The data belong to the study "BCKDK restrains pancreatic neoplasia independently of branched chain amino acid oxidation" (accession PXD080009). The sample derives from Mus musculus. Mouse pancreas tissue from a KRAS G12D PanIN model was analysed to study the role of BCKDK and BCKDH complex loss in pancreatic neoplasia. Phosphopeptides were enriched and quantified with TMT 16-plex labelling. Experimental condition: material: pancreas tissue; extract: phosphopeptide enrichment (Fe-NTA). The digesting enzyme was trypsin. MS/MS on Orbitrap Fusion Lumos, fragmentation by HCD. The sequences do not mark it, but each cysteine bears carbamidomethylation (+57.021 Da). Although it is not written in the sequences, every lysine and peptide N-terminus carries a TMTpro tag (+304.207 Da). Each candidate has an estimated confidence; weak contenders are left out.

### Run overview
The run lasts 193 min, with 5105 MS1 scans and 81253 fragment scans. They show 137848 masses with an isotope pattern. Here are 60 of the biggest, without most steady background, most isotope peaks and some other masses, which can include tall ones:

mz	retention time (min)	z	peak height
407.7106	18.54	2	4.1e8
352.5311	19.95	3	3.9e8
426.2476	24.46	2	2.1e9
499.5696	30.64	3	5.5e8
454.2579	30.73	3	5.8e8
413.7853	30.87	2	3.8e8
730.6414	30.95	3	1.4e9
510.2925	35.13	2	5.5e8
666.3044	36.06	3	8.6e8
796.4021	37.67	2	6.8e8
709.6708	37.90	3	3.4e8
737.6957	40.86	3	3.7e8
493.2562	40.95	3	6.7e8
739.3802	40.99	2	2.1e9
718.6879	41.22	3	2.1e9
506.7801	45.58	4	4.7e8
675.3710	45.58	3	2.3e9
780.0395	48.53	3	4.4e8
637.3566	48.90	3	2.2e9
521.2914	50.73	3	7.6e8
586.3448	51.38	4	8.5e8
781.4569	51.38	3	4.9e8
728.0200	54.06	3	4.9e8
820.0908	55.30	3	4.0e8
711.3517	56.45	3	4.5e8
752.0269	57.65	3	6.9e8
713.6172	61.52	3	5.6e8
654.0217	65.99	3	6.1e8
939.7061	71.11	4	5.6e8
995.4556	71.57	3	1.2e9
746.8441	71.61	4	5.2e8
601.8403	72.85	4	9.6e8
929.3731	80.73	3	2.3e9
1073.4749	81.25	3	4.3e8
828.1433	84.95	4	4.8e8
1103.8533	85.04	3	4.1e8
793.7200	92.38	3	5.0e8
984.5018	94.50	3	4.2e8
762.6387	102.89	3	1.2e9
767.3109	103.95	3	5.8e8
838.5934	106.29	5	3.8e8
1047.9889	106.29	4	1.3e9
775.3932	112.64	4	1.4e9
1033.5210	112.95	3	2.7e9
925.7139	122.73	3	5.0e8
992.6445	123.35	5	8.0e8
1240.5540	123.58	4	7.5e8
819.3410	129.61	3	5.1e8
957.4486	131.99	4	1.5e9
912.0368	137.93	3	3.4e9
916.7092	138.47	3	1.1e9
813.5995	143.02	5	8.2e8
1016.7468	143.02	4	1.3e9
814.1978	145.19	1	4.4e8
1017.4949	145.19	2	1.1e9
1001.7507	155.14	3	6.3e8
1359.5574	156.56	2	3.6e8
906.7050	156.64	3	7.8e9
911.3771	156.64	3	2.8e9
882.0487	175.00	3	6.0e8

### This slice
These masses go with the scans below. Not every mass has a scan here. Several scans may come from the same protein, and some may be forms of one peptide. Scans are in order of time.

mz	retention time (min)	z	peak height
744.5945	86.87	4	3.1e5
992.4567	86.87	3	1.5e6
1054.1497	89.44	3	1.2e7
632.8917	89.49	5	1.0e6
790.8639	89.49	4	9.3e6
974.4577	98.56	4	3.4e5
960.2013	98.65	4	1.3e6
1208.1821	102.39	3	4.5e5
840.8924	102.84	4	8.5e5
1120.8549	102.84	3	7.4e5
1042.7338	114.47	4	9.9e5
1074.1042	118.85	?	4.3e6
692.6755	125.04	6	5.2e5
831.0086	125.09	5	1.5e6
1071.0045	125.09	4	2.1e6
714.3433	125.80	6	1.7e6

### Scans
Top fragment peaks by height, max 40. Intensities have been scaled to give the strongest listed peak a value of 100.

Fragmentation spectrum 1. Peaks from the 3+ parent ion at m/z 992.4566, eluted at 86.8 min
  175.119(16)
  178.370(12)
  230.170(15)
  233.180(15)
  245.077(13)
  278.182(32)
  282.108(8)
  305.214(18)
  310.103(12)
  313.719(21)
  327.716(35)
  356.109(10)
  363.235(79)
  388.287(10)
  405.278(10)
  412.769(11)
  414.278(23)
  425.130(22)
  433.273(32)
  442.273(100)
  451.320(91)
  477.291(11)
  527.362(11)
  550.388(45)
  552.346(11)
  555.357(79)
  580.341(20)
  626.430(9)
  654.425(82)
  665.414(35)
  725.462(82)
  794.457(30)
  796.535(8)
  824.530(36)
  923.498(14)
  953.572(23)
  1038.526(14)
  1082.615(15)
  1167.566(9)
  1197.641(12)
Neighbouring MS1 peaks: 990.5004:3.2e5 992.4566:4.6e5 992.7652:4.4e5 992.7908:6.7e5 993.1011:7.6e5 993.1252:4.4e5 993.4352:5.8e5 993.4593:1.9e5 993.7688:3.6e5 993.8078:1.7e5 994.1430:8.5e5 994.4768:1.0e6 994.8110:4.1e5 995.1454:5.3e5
Top hit: HLVAVEEDAES[Phospho]EDEDEEDVK
Estimated probability: 99%
Source protein: Nucleophosmin (Npm1, Q61937)
Peak annotations: 451.320 (y_1), 550.388 (y_2), 665.414 (y_3), 794.457 (y_4), 923.498 (y_5), 1038.526 (y_6), 1167.566 (y_7), 442.273 (b_1), 555.357 (b_2), 278.182 (b_2++), 654.425 (b_3), 327.716 (b_3++), 725.462 (b_4), 363.235 (b_4++), 824.530 (b_5), 412.769 (b_5++), 953.572 (b_6), 477.291 (b_6++), 1082.615 (b_7), 1197.641 (b_8), 414.278 (a_1), 527.362 (a_2), 626.430 (a_3), 796.535 (a_5), 245.077 (internal ED), 305.214 (cleaved tag)

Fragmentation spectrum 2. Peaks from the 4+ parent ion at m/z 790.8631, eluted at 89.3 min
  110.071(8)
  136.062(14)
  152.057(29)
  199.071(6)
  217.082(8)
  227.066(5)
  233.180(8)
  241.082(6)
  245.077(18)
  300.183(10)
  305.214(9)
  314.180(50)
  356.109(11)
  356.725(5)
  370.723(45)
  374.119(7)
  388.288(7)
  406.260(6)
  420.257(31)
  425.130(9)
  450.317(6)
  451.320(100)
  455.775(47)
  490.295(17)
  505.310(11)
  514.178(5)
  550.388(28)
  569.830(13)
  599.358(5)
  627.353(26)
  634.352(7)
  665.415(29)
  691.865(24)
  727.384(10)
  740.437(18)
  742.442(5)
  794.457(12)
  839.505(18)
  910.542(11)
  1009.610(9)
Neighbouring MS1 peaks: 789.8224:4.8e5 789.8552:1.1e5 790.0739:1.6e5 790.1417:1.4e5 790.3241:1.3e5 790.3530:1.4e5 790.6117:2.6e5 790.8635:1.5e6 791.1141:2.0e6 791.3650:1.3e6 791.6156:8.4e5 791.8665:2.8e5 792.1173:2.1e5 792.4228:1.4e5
Compared with scan 1, this peptide measures about 185.08 Da heavier. Shared peaks include scan 1's y_1, y_2, y_3 and y_4. Moved by the same mass, divided by the ion's charge: scan 1's b_1 to 627.353 (b_3 here), b_2 to 740.437 (b_4 here), b_2++ to 370.723 (b_4++ here), b_3 to 839.505 (b_5 here), b_3++ to 420.257 (b_5++ here).
Top hit: GQHLVAVEEDAES[Phospho]EDEDEEDVK
Estimated probability: 99%
Source protein: Nucleophosmin (Npm1, Q61937)
Peak annotations: 451.320 (y_1), 550.388 (y_2), 665.415 (y_3), 794.457 (y_4), 490.295 (b_2), 627.353 (b_3), 314.180 (b_3++), 740.437 (b_4), 370.723 (b_4++), 839.505 (b_5), 420.257 (b_5++), 910.542 (b_6), 455.775 (b_6++), 1009.610 (b_7), 505.310 (b_7++), 569.830 (b_8++), 634.352 (b_9++), 691.865 (b_10++), 727.384 (b_11++), 599.358 (a_3), 217.082 (internal ED-CO), 227.066 (internal ED-H2O), 245.077 (internal ED), 356.109 (internal EED-H2O), 374.119 (internal EED), 110.071 (imm H), 305.214 (cleaved tag)

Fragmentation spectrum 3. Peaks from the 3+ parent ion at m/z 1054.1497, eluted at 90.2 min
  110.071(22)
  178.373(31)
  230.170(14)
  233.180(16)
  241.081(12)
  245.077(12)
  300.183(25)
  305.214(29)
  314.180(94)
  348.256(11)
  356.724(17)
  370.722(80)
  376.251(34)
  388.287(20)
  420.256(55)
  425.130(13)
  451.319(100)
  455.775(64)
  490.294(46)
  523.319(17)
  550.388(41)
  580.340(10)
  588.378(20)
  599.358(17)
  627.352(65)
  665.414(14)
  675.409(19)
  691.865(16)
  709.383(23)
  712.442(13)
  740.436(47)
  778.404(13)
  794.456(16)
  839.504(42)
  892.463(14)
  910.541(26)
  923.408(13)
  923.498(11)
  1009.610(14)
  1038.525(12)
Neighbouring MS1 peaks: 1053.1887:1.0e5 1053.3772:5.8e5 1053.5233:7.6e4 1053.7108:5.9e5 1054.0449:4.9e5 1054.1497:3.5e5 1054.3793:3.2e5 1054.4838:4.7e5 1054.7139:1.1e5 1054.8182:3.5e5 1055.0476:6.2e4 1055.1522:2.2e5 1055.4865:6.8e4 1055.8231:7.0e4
Same neutral mass as scan 2, at another charge. The peaks in common include that scan's b_6, b_6++, b_7, b_10++, y_1, y_2, y_3 and y_4.
Top hit: GQHLVAVEEDAES[Phospho]EDEDEEDVK
Estimated probability: 99%
Source protein: Nucleophosmin (Npm1, Q61937)
Peak annotations: 451.319 (y_1), 550.388 (y_2), 665.414 (y_3), 794.456 (y_4), 923.498 (y_5), 1038.525 (y_6), 490.294 (b_2), 627.352 (b_3), 314.180 (b_3++), 740.436 (b_4), 370.722 (b_4++), 839.504 (b_5), 420.256 (b_5++), 910.541 (b_6), 455.775 (b_6++), 1009.610 (b_7), 691.865 (b_10++), 599.358 (a_3), 712.442 (a_4), 245.077 (internal ED), 110.071 (imm H), 305.214 (cleaved tag)

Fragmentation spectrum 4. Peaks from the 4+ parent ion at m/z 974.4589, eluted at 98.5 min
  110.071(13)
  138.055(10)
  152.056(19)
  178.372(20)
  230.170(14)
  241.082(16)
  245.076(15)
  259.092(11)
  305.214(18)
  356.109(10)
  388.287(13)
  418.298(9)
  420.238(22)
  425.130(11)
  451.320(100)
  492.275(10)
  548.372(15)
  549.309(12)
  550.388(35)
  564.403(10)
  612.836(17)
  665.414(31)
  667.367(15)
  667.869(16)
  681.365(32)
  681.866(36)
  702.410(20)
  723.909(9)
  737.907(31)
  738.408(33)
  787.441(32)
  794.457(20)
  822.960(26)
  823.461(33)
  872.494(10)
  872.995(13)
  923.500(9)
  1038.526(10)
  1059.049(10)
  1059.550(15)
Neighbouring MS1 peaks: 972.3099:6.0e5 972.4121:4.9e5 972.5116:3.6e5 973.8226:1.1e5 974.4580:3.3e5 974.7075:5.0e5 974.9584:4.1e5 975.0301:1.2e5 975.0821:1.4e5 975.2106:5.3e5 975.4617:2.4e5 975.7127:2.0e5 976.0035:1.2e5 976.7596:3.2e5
Compared with scan 3, the neutral mass is about 734.38 Da heavier. The peaks in common include that scan's y_1, y_2, y_3, y_4, y_5 and y_6. Shifted by that mass, divided by the ion's charge: that scan's b_3++ to 681.365 (b_11++ here), b_4++ to 737.907 (b_12++ here), b_5++ to 787.441 (b_13++ here), b_6++ to 822.960 (b_14++ here), b_10++ to 1059.049 (b_18++ here).
Top hit: GSGPVHISGQHLVAVEEDAES[Phospho]EDEDEEDVK
Estimated probability: 99%
Source protein: Nucleophosmin (Npm1, Q61937)
Peak annotations: 451.320 (y_1), 550.388 (y_2), 665.414 (y_3), 794.457 (y_4), 923.500 (y_5), 1038.526 (y_6), 702.410 (b_5), 420.238 (b_6++), 612.836 (b_10++), 681.365 (b_11++), 737.907 (b_12++), 492.275 (b_12+++), 787.441 (b_13++), 822.960 (b_14++), 872.494 (b_15++), 1059.049 (b_18++), 241.082 (internal EE-H2O), 245.076 (internal ED), 259.092 (internal EE), 110.071 (imm H), 305.214 (cleaved tag), 681.866 (b_11++ iso1), 738.408 (b_12++ iso1), 823.461 (b_14++ iso1), 872.995 (b_15++ iso1), 1059.550 (b_18++ iso1)

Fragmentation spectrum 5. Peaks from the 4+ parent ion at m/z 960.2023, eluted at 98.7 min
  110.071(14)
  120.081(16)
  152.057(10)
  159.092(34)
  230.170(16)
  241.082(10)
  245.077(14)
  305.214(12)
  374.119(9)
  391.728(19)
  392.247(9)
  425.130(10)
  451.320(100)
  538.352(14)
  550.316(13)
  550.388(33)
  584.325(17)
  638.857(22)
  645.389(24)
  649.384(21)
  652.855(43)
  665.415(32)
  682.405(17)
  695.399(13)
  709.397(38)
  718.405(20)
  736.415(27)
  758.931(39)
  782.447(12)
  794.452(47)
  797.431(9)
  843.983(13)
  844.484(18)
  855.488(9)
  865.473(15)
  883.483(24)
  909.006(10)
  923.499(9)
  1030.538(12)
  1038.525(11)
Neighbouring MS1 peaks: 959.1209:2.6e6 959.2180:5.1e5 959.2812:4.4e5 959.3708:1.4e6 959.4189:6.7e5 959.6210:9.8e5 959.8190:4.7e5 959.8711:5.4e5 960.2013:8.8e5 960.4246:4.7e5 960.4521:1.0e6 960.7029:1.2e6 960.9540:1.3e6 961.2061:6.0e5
Relative to scan 4, the neutral mass is about 57.03 Da lighter. Recurring here: that scan's y_1, y_2, y_3, y_4, y_5 and y_6. Moved by the same mass, divided by the ion's charge: that scan's b_5 to 645.389 (b_4 here), b_6++ to 391.728 (b_5++ here), b_10++ to 584.325 (b_9++ here), b_11++ to 652.855 (b_10++ here), b_12++ to 709.397 (b_11++ here).
Top hit: SGPVHISGQHLVAVEEDAES[Phospho]EDEDEEDVK
Estimated probability: 99%
Source protein: Nucleophosmin (Npm1, Q61937)
Peak annotations: 451.320 (y_1), 550.388 (y_2), 665.415 (y_3), 794.452 (y_4), 923.499 (y_5), 1038.525 (y_6), 392.247 (b_1), 645.389 (b_4), 782.447 (b_5), 391.728 (b_5++), 584.325 (b_9++), 652.855 (b_10++), 709.397 (b_11++), 758.931 (b_12++), 843.983 (b_14++), 1030.538 (b_17++), 245.077 (internal ED), 374.119 (internal EED), 110.071 (imm H), 305.214 (cleaved tag), 844.484 (b_14++ iso1)

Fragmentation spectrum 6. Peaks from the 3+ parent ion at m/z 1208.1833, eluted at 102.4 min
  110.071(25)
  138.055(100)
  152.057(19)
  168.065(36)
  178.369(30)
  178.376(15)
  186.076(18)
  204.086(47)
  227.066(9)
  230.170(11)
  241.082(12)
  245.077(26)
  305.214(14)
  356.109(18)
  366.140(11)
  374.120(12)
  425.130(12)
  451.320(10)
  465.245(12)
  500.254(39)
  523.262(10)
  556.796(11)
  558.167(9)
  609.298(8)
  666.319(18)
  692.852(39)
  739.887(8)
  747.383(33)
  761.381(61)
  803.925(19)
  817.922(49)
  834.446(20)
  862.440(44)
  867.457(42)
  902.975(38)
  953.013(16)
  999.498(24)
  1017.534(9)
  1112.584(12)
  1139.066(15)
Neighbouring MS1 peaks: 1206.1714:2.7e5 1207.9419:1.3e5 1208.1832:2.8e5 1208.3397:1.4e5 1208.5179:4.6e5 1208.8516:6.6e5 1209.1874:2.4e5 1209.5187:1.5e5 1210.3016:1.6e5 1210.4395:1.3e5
Top hit: CGSGPVHISGQHLVAVEEDAES[Phospho]EDEDEEDV
Estimated probability: 90%
Source protein: Nucleophosmin (Npm1, Q61937)
Peak annotations: 465.245 (b_1), 609.298 (b_3), 666.319 (b_4), 862.440 (b_6), 999.498 (b_7), 500.254 (b_7++), 1112.584 (b_8), 556.796 (b_8++), 692.852 (b_11++), 761.381 (b_12++), 817.922 (b_13++), 867.457 (b_14++), 902.975 (b_15++), 1139.066 (b_19++), 834.446 (a_6), 227.066 (internal ED-H2O), 245.077 (internal ED), 356.109 (internal EED-H2O), 374.120 (internal EED), 110.071 (imm H), 305.214 (cleaved tag)

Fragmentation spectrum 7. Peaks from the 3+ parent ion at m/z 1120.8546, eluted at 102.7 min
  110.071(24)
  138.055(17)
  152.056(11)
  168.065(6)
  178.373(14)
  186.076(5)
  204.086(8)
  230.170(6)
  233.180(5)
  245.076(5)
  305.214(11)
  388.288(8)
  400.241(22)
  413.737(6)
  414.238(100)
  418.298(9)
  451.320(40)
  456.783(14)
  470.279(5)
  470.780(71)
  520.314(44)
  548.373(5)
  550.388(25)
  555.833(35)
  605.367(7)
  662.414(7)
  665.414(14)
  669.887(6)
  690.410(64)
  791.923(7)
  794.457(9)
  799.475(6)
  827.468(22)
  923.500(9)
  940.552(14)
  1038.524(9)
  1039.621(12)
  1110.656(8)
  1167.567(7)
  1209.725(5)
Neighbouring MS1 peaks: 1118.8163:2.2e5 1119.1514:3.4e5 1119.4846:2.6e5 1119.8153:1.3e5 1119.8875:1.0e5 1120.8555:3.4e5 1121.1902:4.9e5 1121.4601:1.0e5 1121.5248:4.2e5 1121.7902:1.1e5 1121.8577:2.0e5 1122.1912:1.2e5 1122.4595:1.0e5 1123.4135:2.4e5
Compared with scan 3, this peptide measures about 200.11 Da heavier. The peaks in common include scan 3's y_1, y_2, y_3, y_4, y_5 and y_6. Moved by the same mass, divided by the ion's charge: scan 3's b_2 to 690.410 (b_4 here), b_3 to 827.468 (b_5 here), b_3++ to 414.238 (b_5++ here), b_4 to 940.552 (b_6 here), b_4++ to 470.780 (b_6++ here).
Top hit: ISGQHLVAVEEDAES[Phospho]EDEDEEDVK
Estimated probability: 99%
Source protein: Nucleophosmin (Npm1, Q61937)
Peak annotations: 451.320 (y_1), 550.388 (y_2), 665.414 (y_3), 794.457 (y_4), 923.500 (y_5), 1038.524 (y_6), 1167.567 (y_7), 418.298 (b_1), 690.410 (b_4), 827.468 (b_5), 414.238 (b_5++), 940.552 (b_6), 470.780 (b_6++), 1039.621 (b_7), 520.314 (b_7++), 1110.656 (b_8), 555.833 (b_8++), 1209.725 (b_9), 605.367 (b_9++), 669.887 (b_10++), 791.923 (b_12++), 662.414 (a_4), 799.475 (a_5), 245.076 (internal ED), 110.071 (imm H), 305.214 (cleaved tag)

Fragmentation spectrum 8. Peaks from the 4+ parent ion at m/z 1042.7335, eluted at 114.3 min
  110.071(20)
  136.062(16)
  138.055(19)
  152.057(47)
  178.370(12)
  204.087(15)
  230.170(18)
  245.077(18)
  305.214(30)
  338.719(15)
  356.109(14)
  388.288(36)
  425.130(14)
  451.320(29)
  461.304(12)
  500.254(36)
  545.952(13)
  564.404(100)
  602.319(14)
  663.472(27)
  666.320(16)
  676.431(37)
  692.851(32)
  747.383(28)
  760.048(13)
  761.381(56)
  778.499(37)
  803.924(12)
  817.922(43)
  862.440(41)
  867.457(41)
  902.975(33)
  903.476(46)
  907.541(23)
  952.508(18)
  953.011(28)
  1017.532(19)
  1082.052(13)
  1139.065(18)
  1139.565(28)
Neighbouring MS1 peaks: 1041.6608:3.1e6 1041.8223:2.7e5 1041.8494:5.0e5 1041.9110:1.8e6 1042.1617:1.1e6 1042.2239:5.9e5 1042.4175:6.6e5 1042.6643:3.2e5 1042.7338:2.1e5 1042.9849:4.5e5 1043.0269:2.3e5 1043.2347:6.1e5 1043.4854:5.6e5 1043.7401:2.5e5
Against scan 6, this peptide measures about 545.38 Da heavier. Shared peaks include that scan's b_6, b_7++, b_11++, b_12++, b_13++, b_14++, b_15++ and b_19++.
Top hit: CGSGPVHISGQHLVAVEEDAES[Phospho]EDEDEEDVKL
Estimated probability: 90%
Source protein: Nucleophosmin (Npm1, Q61937)
Peak annotations: 564.404 (y_2), 663.472 (y_3), 778.499 (y_4), 907.541 (y_5), 666.320 (b_4), 862.440 (b_6), 500.254 (b_7++), 692.851 (b_11++), 761.381 (b_12++), 817.922 (b_13++), 867.457 (b_14++), 902.975 (b_15++), 602.319 (b_15+++), 952.508 (b_16++), 1139.065 (b_19++), 245.077 (internal ED), 110.071 (imm H), 305.214 (cleaved tag), 903.476 (b_15++ iso1), 953.011 (b_16++ iso1), 1139.565 (b_19++ iso1)

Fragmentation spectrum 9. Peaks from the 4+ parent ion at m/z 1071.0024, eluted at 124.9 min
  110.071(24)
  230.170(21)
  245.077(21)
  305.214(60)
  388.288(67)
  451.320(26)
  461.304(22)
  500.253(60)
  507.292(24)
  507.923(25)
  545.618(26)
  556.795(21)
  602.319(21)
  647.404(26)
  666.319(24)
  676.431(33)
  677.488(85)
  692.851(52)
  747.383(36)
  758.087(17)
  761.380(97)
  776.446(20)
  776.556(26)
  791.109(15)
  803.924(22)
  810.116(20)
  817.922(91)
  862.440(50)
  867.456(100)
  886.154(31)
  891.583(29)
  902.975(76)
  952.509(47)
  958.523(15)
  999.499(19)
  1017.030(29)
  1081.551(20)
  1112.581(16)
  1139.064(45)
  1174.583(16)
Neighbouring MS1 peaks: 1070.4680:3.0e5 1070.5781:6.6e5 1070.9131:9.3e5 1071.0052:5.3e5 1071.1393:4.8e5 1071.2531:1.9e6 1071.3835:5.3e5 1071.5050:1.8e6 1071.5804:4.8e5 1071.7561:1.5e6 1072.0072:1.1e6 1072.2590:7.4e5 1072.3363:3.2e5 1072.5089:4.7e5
Relative to scan 8, the neutral mass is about 113.08 Da heavier. Shared peaks include scan 8's b_11++, b_12++, b_13++, b_14++, b_15++, b_15+++, b_16++ and b_19++. Moved by the same mass: scan 8's y_2 to 677.488 (y_3 here), y_3 to 776.556 (y_4 here), y_4 to 891.583 (y_5 here).
Top hit: CGSGPVHISGQHLVAVEEDAES[Phospho]EDEDEEDVKLL
Estimated probability: 99%
Source protein: Nucleophosmin (Npm1, Q61937)
Peak annotations: 677.488 (y_3), 776.556 (y_4), 891.583 (y_5), 666.319 (b_4), 862.440 (b_6), 999.499 (b_7), 500.253 (b_7++), 1112.581 (b_8), 556.795 (b_8++), 692.851 (b_11++), 761.380 (b_12++), 507.923 (b_12+++), 817.922 (b_13++), 545.618 (b_13+++), 867.456 (b_14++), 902.975 (b_15++), 602.319 (b_15+++), 952.509 (b_16++), 1017.030 (b_17++), 1081.551 (b_18++), 1139.064 (b_19++), 1174.583 (b_20++), 245.077 (internal ED), 647.404 (internal DVK), 776.446 (internal EDVK), 110.071 (imm H), 305.214 (cleaved tag)

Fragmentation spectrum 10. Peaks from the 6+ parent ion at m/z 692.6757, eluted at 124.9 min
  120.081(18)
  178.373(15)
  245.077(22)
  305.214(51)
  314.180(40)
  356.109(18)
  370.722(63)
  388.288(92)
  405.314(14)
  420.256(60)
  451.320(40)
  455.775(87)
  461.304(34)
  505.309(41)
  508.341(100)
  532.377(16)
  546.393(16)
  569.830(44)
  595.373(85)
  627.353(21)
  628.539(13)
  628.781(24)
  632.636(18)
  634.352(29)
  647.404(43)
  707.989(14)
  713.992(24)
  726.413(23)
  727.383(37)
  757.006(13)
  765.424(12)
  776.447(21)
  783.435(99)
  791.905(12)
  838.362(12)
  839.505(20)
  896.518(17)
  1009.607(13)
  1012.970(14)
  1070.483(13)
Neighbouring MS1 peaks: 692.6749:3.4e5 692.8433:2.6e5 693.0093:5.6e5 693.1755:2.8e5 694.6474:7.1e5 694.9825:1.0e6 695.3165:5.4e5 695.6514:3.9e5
Compared with scan 3, this peptide measures about 990.58 Da heavier. The peaks in common include that scan's b_3, b_3++, b_4++, b_5, b_5++, b_6++, b_7 and y_1.
Top hit: GQHLVAVEEDAES[Phospho]EDEDEEDVKLLGMSGK
Estimated probability: 99%
Source protein: Nucleophosmin (Npm1, Q61937)
Peak annotations: 451.320 (y_1), 508.341 (y_2), 595.373 (y_3), 726.413 (y_4), 783.435 (y_5), 896.518 (y_6), 627.353 (b_3), 314.180 (b_3++), 370.722 (b_4++), 839.505 (b_5), 420.256 (b_5++), 455.775 (b_6++), 1009.607 (b_7), 505.309 (b_7++), 569.830 (b_8++), 634.352 (b_9++), 727.383 (b_11++), 791.905 (b_12++), 765.424 (y_5-H2O), 1012.970 (b_16-H3PO4++), 1070.483 (b_17-H3PO4++), 245.077 (internal ED), 532.377 (internal VK), 546.393 (internal KL), 647.404 (internal DVK), 776.447 (internal EDVK), 305.214 (cleaved tag)

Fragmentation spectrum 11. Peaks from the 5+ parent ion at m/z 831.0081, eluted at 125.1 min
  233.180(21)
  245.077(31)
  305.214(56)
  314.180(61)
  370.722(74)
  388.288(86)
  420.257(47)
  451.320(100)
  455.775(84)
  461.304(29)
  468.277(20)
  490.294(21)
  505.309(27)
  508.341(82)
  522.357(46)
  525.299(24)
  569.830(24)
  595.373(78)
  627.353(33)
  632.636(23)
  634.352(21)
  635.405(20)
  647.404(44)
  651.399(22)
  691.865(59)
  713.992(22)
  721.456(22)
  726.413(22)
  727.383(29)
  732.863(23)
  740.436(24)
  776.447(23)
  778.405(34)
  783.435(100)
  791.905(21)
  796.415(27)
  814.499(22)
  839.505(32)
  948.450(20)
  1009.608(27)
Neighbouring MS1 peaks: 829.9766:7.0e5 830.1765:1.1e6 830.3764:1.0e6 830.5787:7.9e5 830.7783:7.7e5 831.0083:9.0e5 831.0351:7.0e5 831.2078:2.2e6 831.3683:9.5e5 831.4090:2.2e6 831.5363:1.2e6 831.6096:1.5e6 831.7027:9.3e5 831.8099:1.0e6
The same neutral mass as scan 10, in a different charge state and at about the same time. The peaks in common include that scan's b_9++, b_11++, b_12++, y_1, y_2, y_3, y_4 and y_5.
Top hit: GQHLVAVEEDAES[Phospho]EDEDEEDVKLLGMSGK
Estimated probability: 99%
Source protein: Nucleophosmin (Npm1, Q61937)
Peak annotations: 451.320 (y_1), 508.341 (y_2), 595.373 (y_3), 726.413 (y_4), 783.435 (y_5), 721.456 (y_8++), 490.294 (b_2), 627.353 (b_3), 314.180 (b_3++), 740.436 (b_4), 370.722 (b_4++), 839.505 (b_5), 420.257 (b_5++), 455.775 (b_6++), 1009.608 (b_7), 505.309 (b_7++), 569.830 (b_8++), 634.352 (b_9++), 691.865 (b_10++), 727.383 (b_11++), 791.905 (b_12++), 948.450 (b_15-H3PO4++), 245.077 (internal ED), 647.404 (internal DVK), 776.447 (internal EDVK), 305.214 (cleaved tag)

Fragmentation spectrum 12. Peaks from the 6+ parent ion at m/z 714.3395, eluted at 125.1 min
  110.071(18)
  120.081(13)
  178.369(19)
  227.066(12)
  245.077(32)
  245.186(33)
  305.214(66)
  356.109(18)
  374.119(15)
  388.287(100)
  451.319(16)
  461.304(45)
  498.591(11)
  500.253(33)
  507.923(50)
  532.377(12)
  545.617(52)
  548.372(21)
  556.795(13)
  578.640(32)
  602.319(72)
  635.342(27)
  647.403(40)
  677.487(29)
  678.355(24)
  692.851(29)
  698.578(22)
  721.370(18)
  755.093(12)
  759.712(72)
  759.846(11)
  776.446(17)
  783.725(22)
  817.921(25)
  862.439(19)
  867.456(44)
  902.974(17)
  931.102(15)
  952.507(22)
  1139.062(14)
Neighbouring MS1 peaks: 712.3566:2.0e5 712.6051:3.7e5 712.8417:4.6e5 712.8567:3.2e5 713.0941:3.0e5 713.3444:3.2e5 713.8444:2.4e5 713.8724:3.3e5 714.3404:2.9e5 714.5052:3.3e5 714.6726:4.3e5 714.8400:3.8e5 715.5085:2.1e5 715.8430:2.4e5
The same neutral mass as scan 9, at another charge and at about the same time. Recurring here: that scan's b_13++, b_13+++, b_14++, b_15++, b_15+++, b_16++, b_19++ and y_3.
Top hit: CGSGPVHISGQHLVAVEEDAES[Phospho]EDEDEEDVKLL
Estimated probability: 90%
Source protein: Nucleophosmin (Npm1, Q61937)
Peak annotations: 245.186 (y_2), 677.487 (y_3), 862.439 (b_6), 500.253 (b_7++), 556.795 (b_8++), 692.851 (b_11++), 507.923 (b_12+++), 817.921 (b_13++), 545.617 (b_13+++), 867.456 (b_14++), 578.640 (b_14+++), 902.974 (b_15++), 602.319 (b_15+++), 952.507 (b_16++), 635.342 (b_16+++), 678.355 (b_17+++), 721.370 (b_18+++), 1139.062 (b_19++), 759.712 (b_19+++), 227.066 (internal ED-H2O), 245.077 (internal ED), 356.109 (internal EED-H2O), 374.119 (internal EED), 532.377 (internal VK), 647.403 (internal DVK), 776.446 (internal EDVK), 110.071 (imm H), 305.214 (cleaved tag)

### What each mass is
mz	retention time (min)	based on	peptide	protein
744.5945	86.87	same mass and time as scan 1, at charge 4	HLVAVEEDAES[Phospho]EDEDEEDVK	Npm1
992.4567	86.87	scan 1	HLVAVEEDAES[Phospho]EDEDEEDVK	Npm1
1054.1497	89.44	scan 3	GQHLVAVEEDAES[Phospho]EDEDEEDVK	Npm1
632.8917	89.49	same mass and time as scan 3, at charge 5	GQHLVAVEEDAES[Phospho]EDEDEEDVK	Npm1
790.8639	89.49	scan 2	GQHLVAVEEDAES[Phospho]EDEDEEDVK	Npm1
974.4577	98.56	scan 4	GSGPVHISGQHLVAVEEDAES[Phospho]EDEDEEDVK	Npm1
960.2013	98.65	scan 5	SGPVHISGQHLVAVEEDAES[Phospho]EDEDEEDVK	Npm1
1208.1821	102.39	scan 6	CGSGPVHISGQHLVAVEEDAES[Phospho]EDEDEEDV	Npm1
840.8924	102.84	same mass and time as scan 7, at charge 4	ISGQHLVAVEEDAES[Phospho]EDEDEEDVK	Npm1
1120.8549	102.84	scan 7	ISGQHLVAVEEDAES[Phospho]EDEDEEDVK	Npm1
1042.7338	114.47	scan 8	CGSGPVHISGQHLVAVEEDAES[Phospho]EDEDEEDVKL	Npm1
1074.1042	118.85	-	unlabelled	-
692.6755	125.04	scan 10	GQHLVAVEEDAES[Phospho]EDEDEEDVKLLGMSGK	Npm1
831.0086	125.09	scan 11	GQHLVAVEEDAES[Phospho]EDEDEEDVKLLGMSGK	Npm1
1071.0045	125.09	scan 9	CGSGPVHISGQHLVAVEEDAES[Phospho]EDEDEEDVKLL	Npm1
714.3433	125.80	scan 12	CGSGPVHISGQHLVAVEEDAES[Phospho]EDEDEEDVKLL	Npm1

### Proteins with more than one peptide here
- Scans 1, 2, 3, 4, 5, 6, 7, 8, 9, 10, 11 and 12: 9 peptides of Nucleophosmin (Npm1, Q61937). These scans cover residues 104-141 of its 292 residues.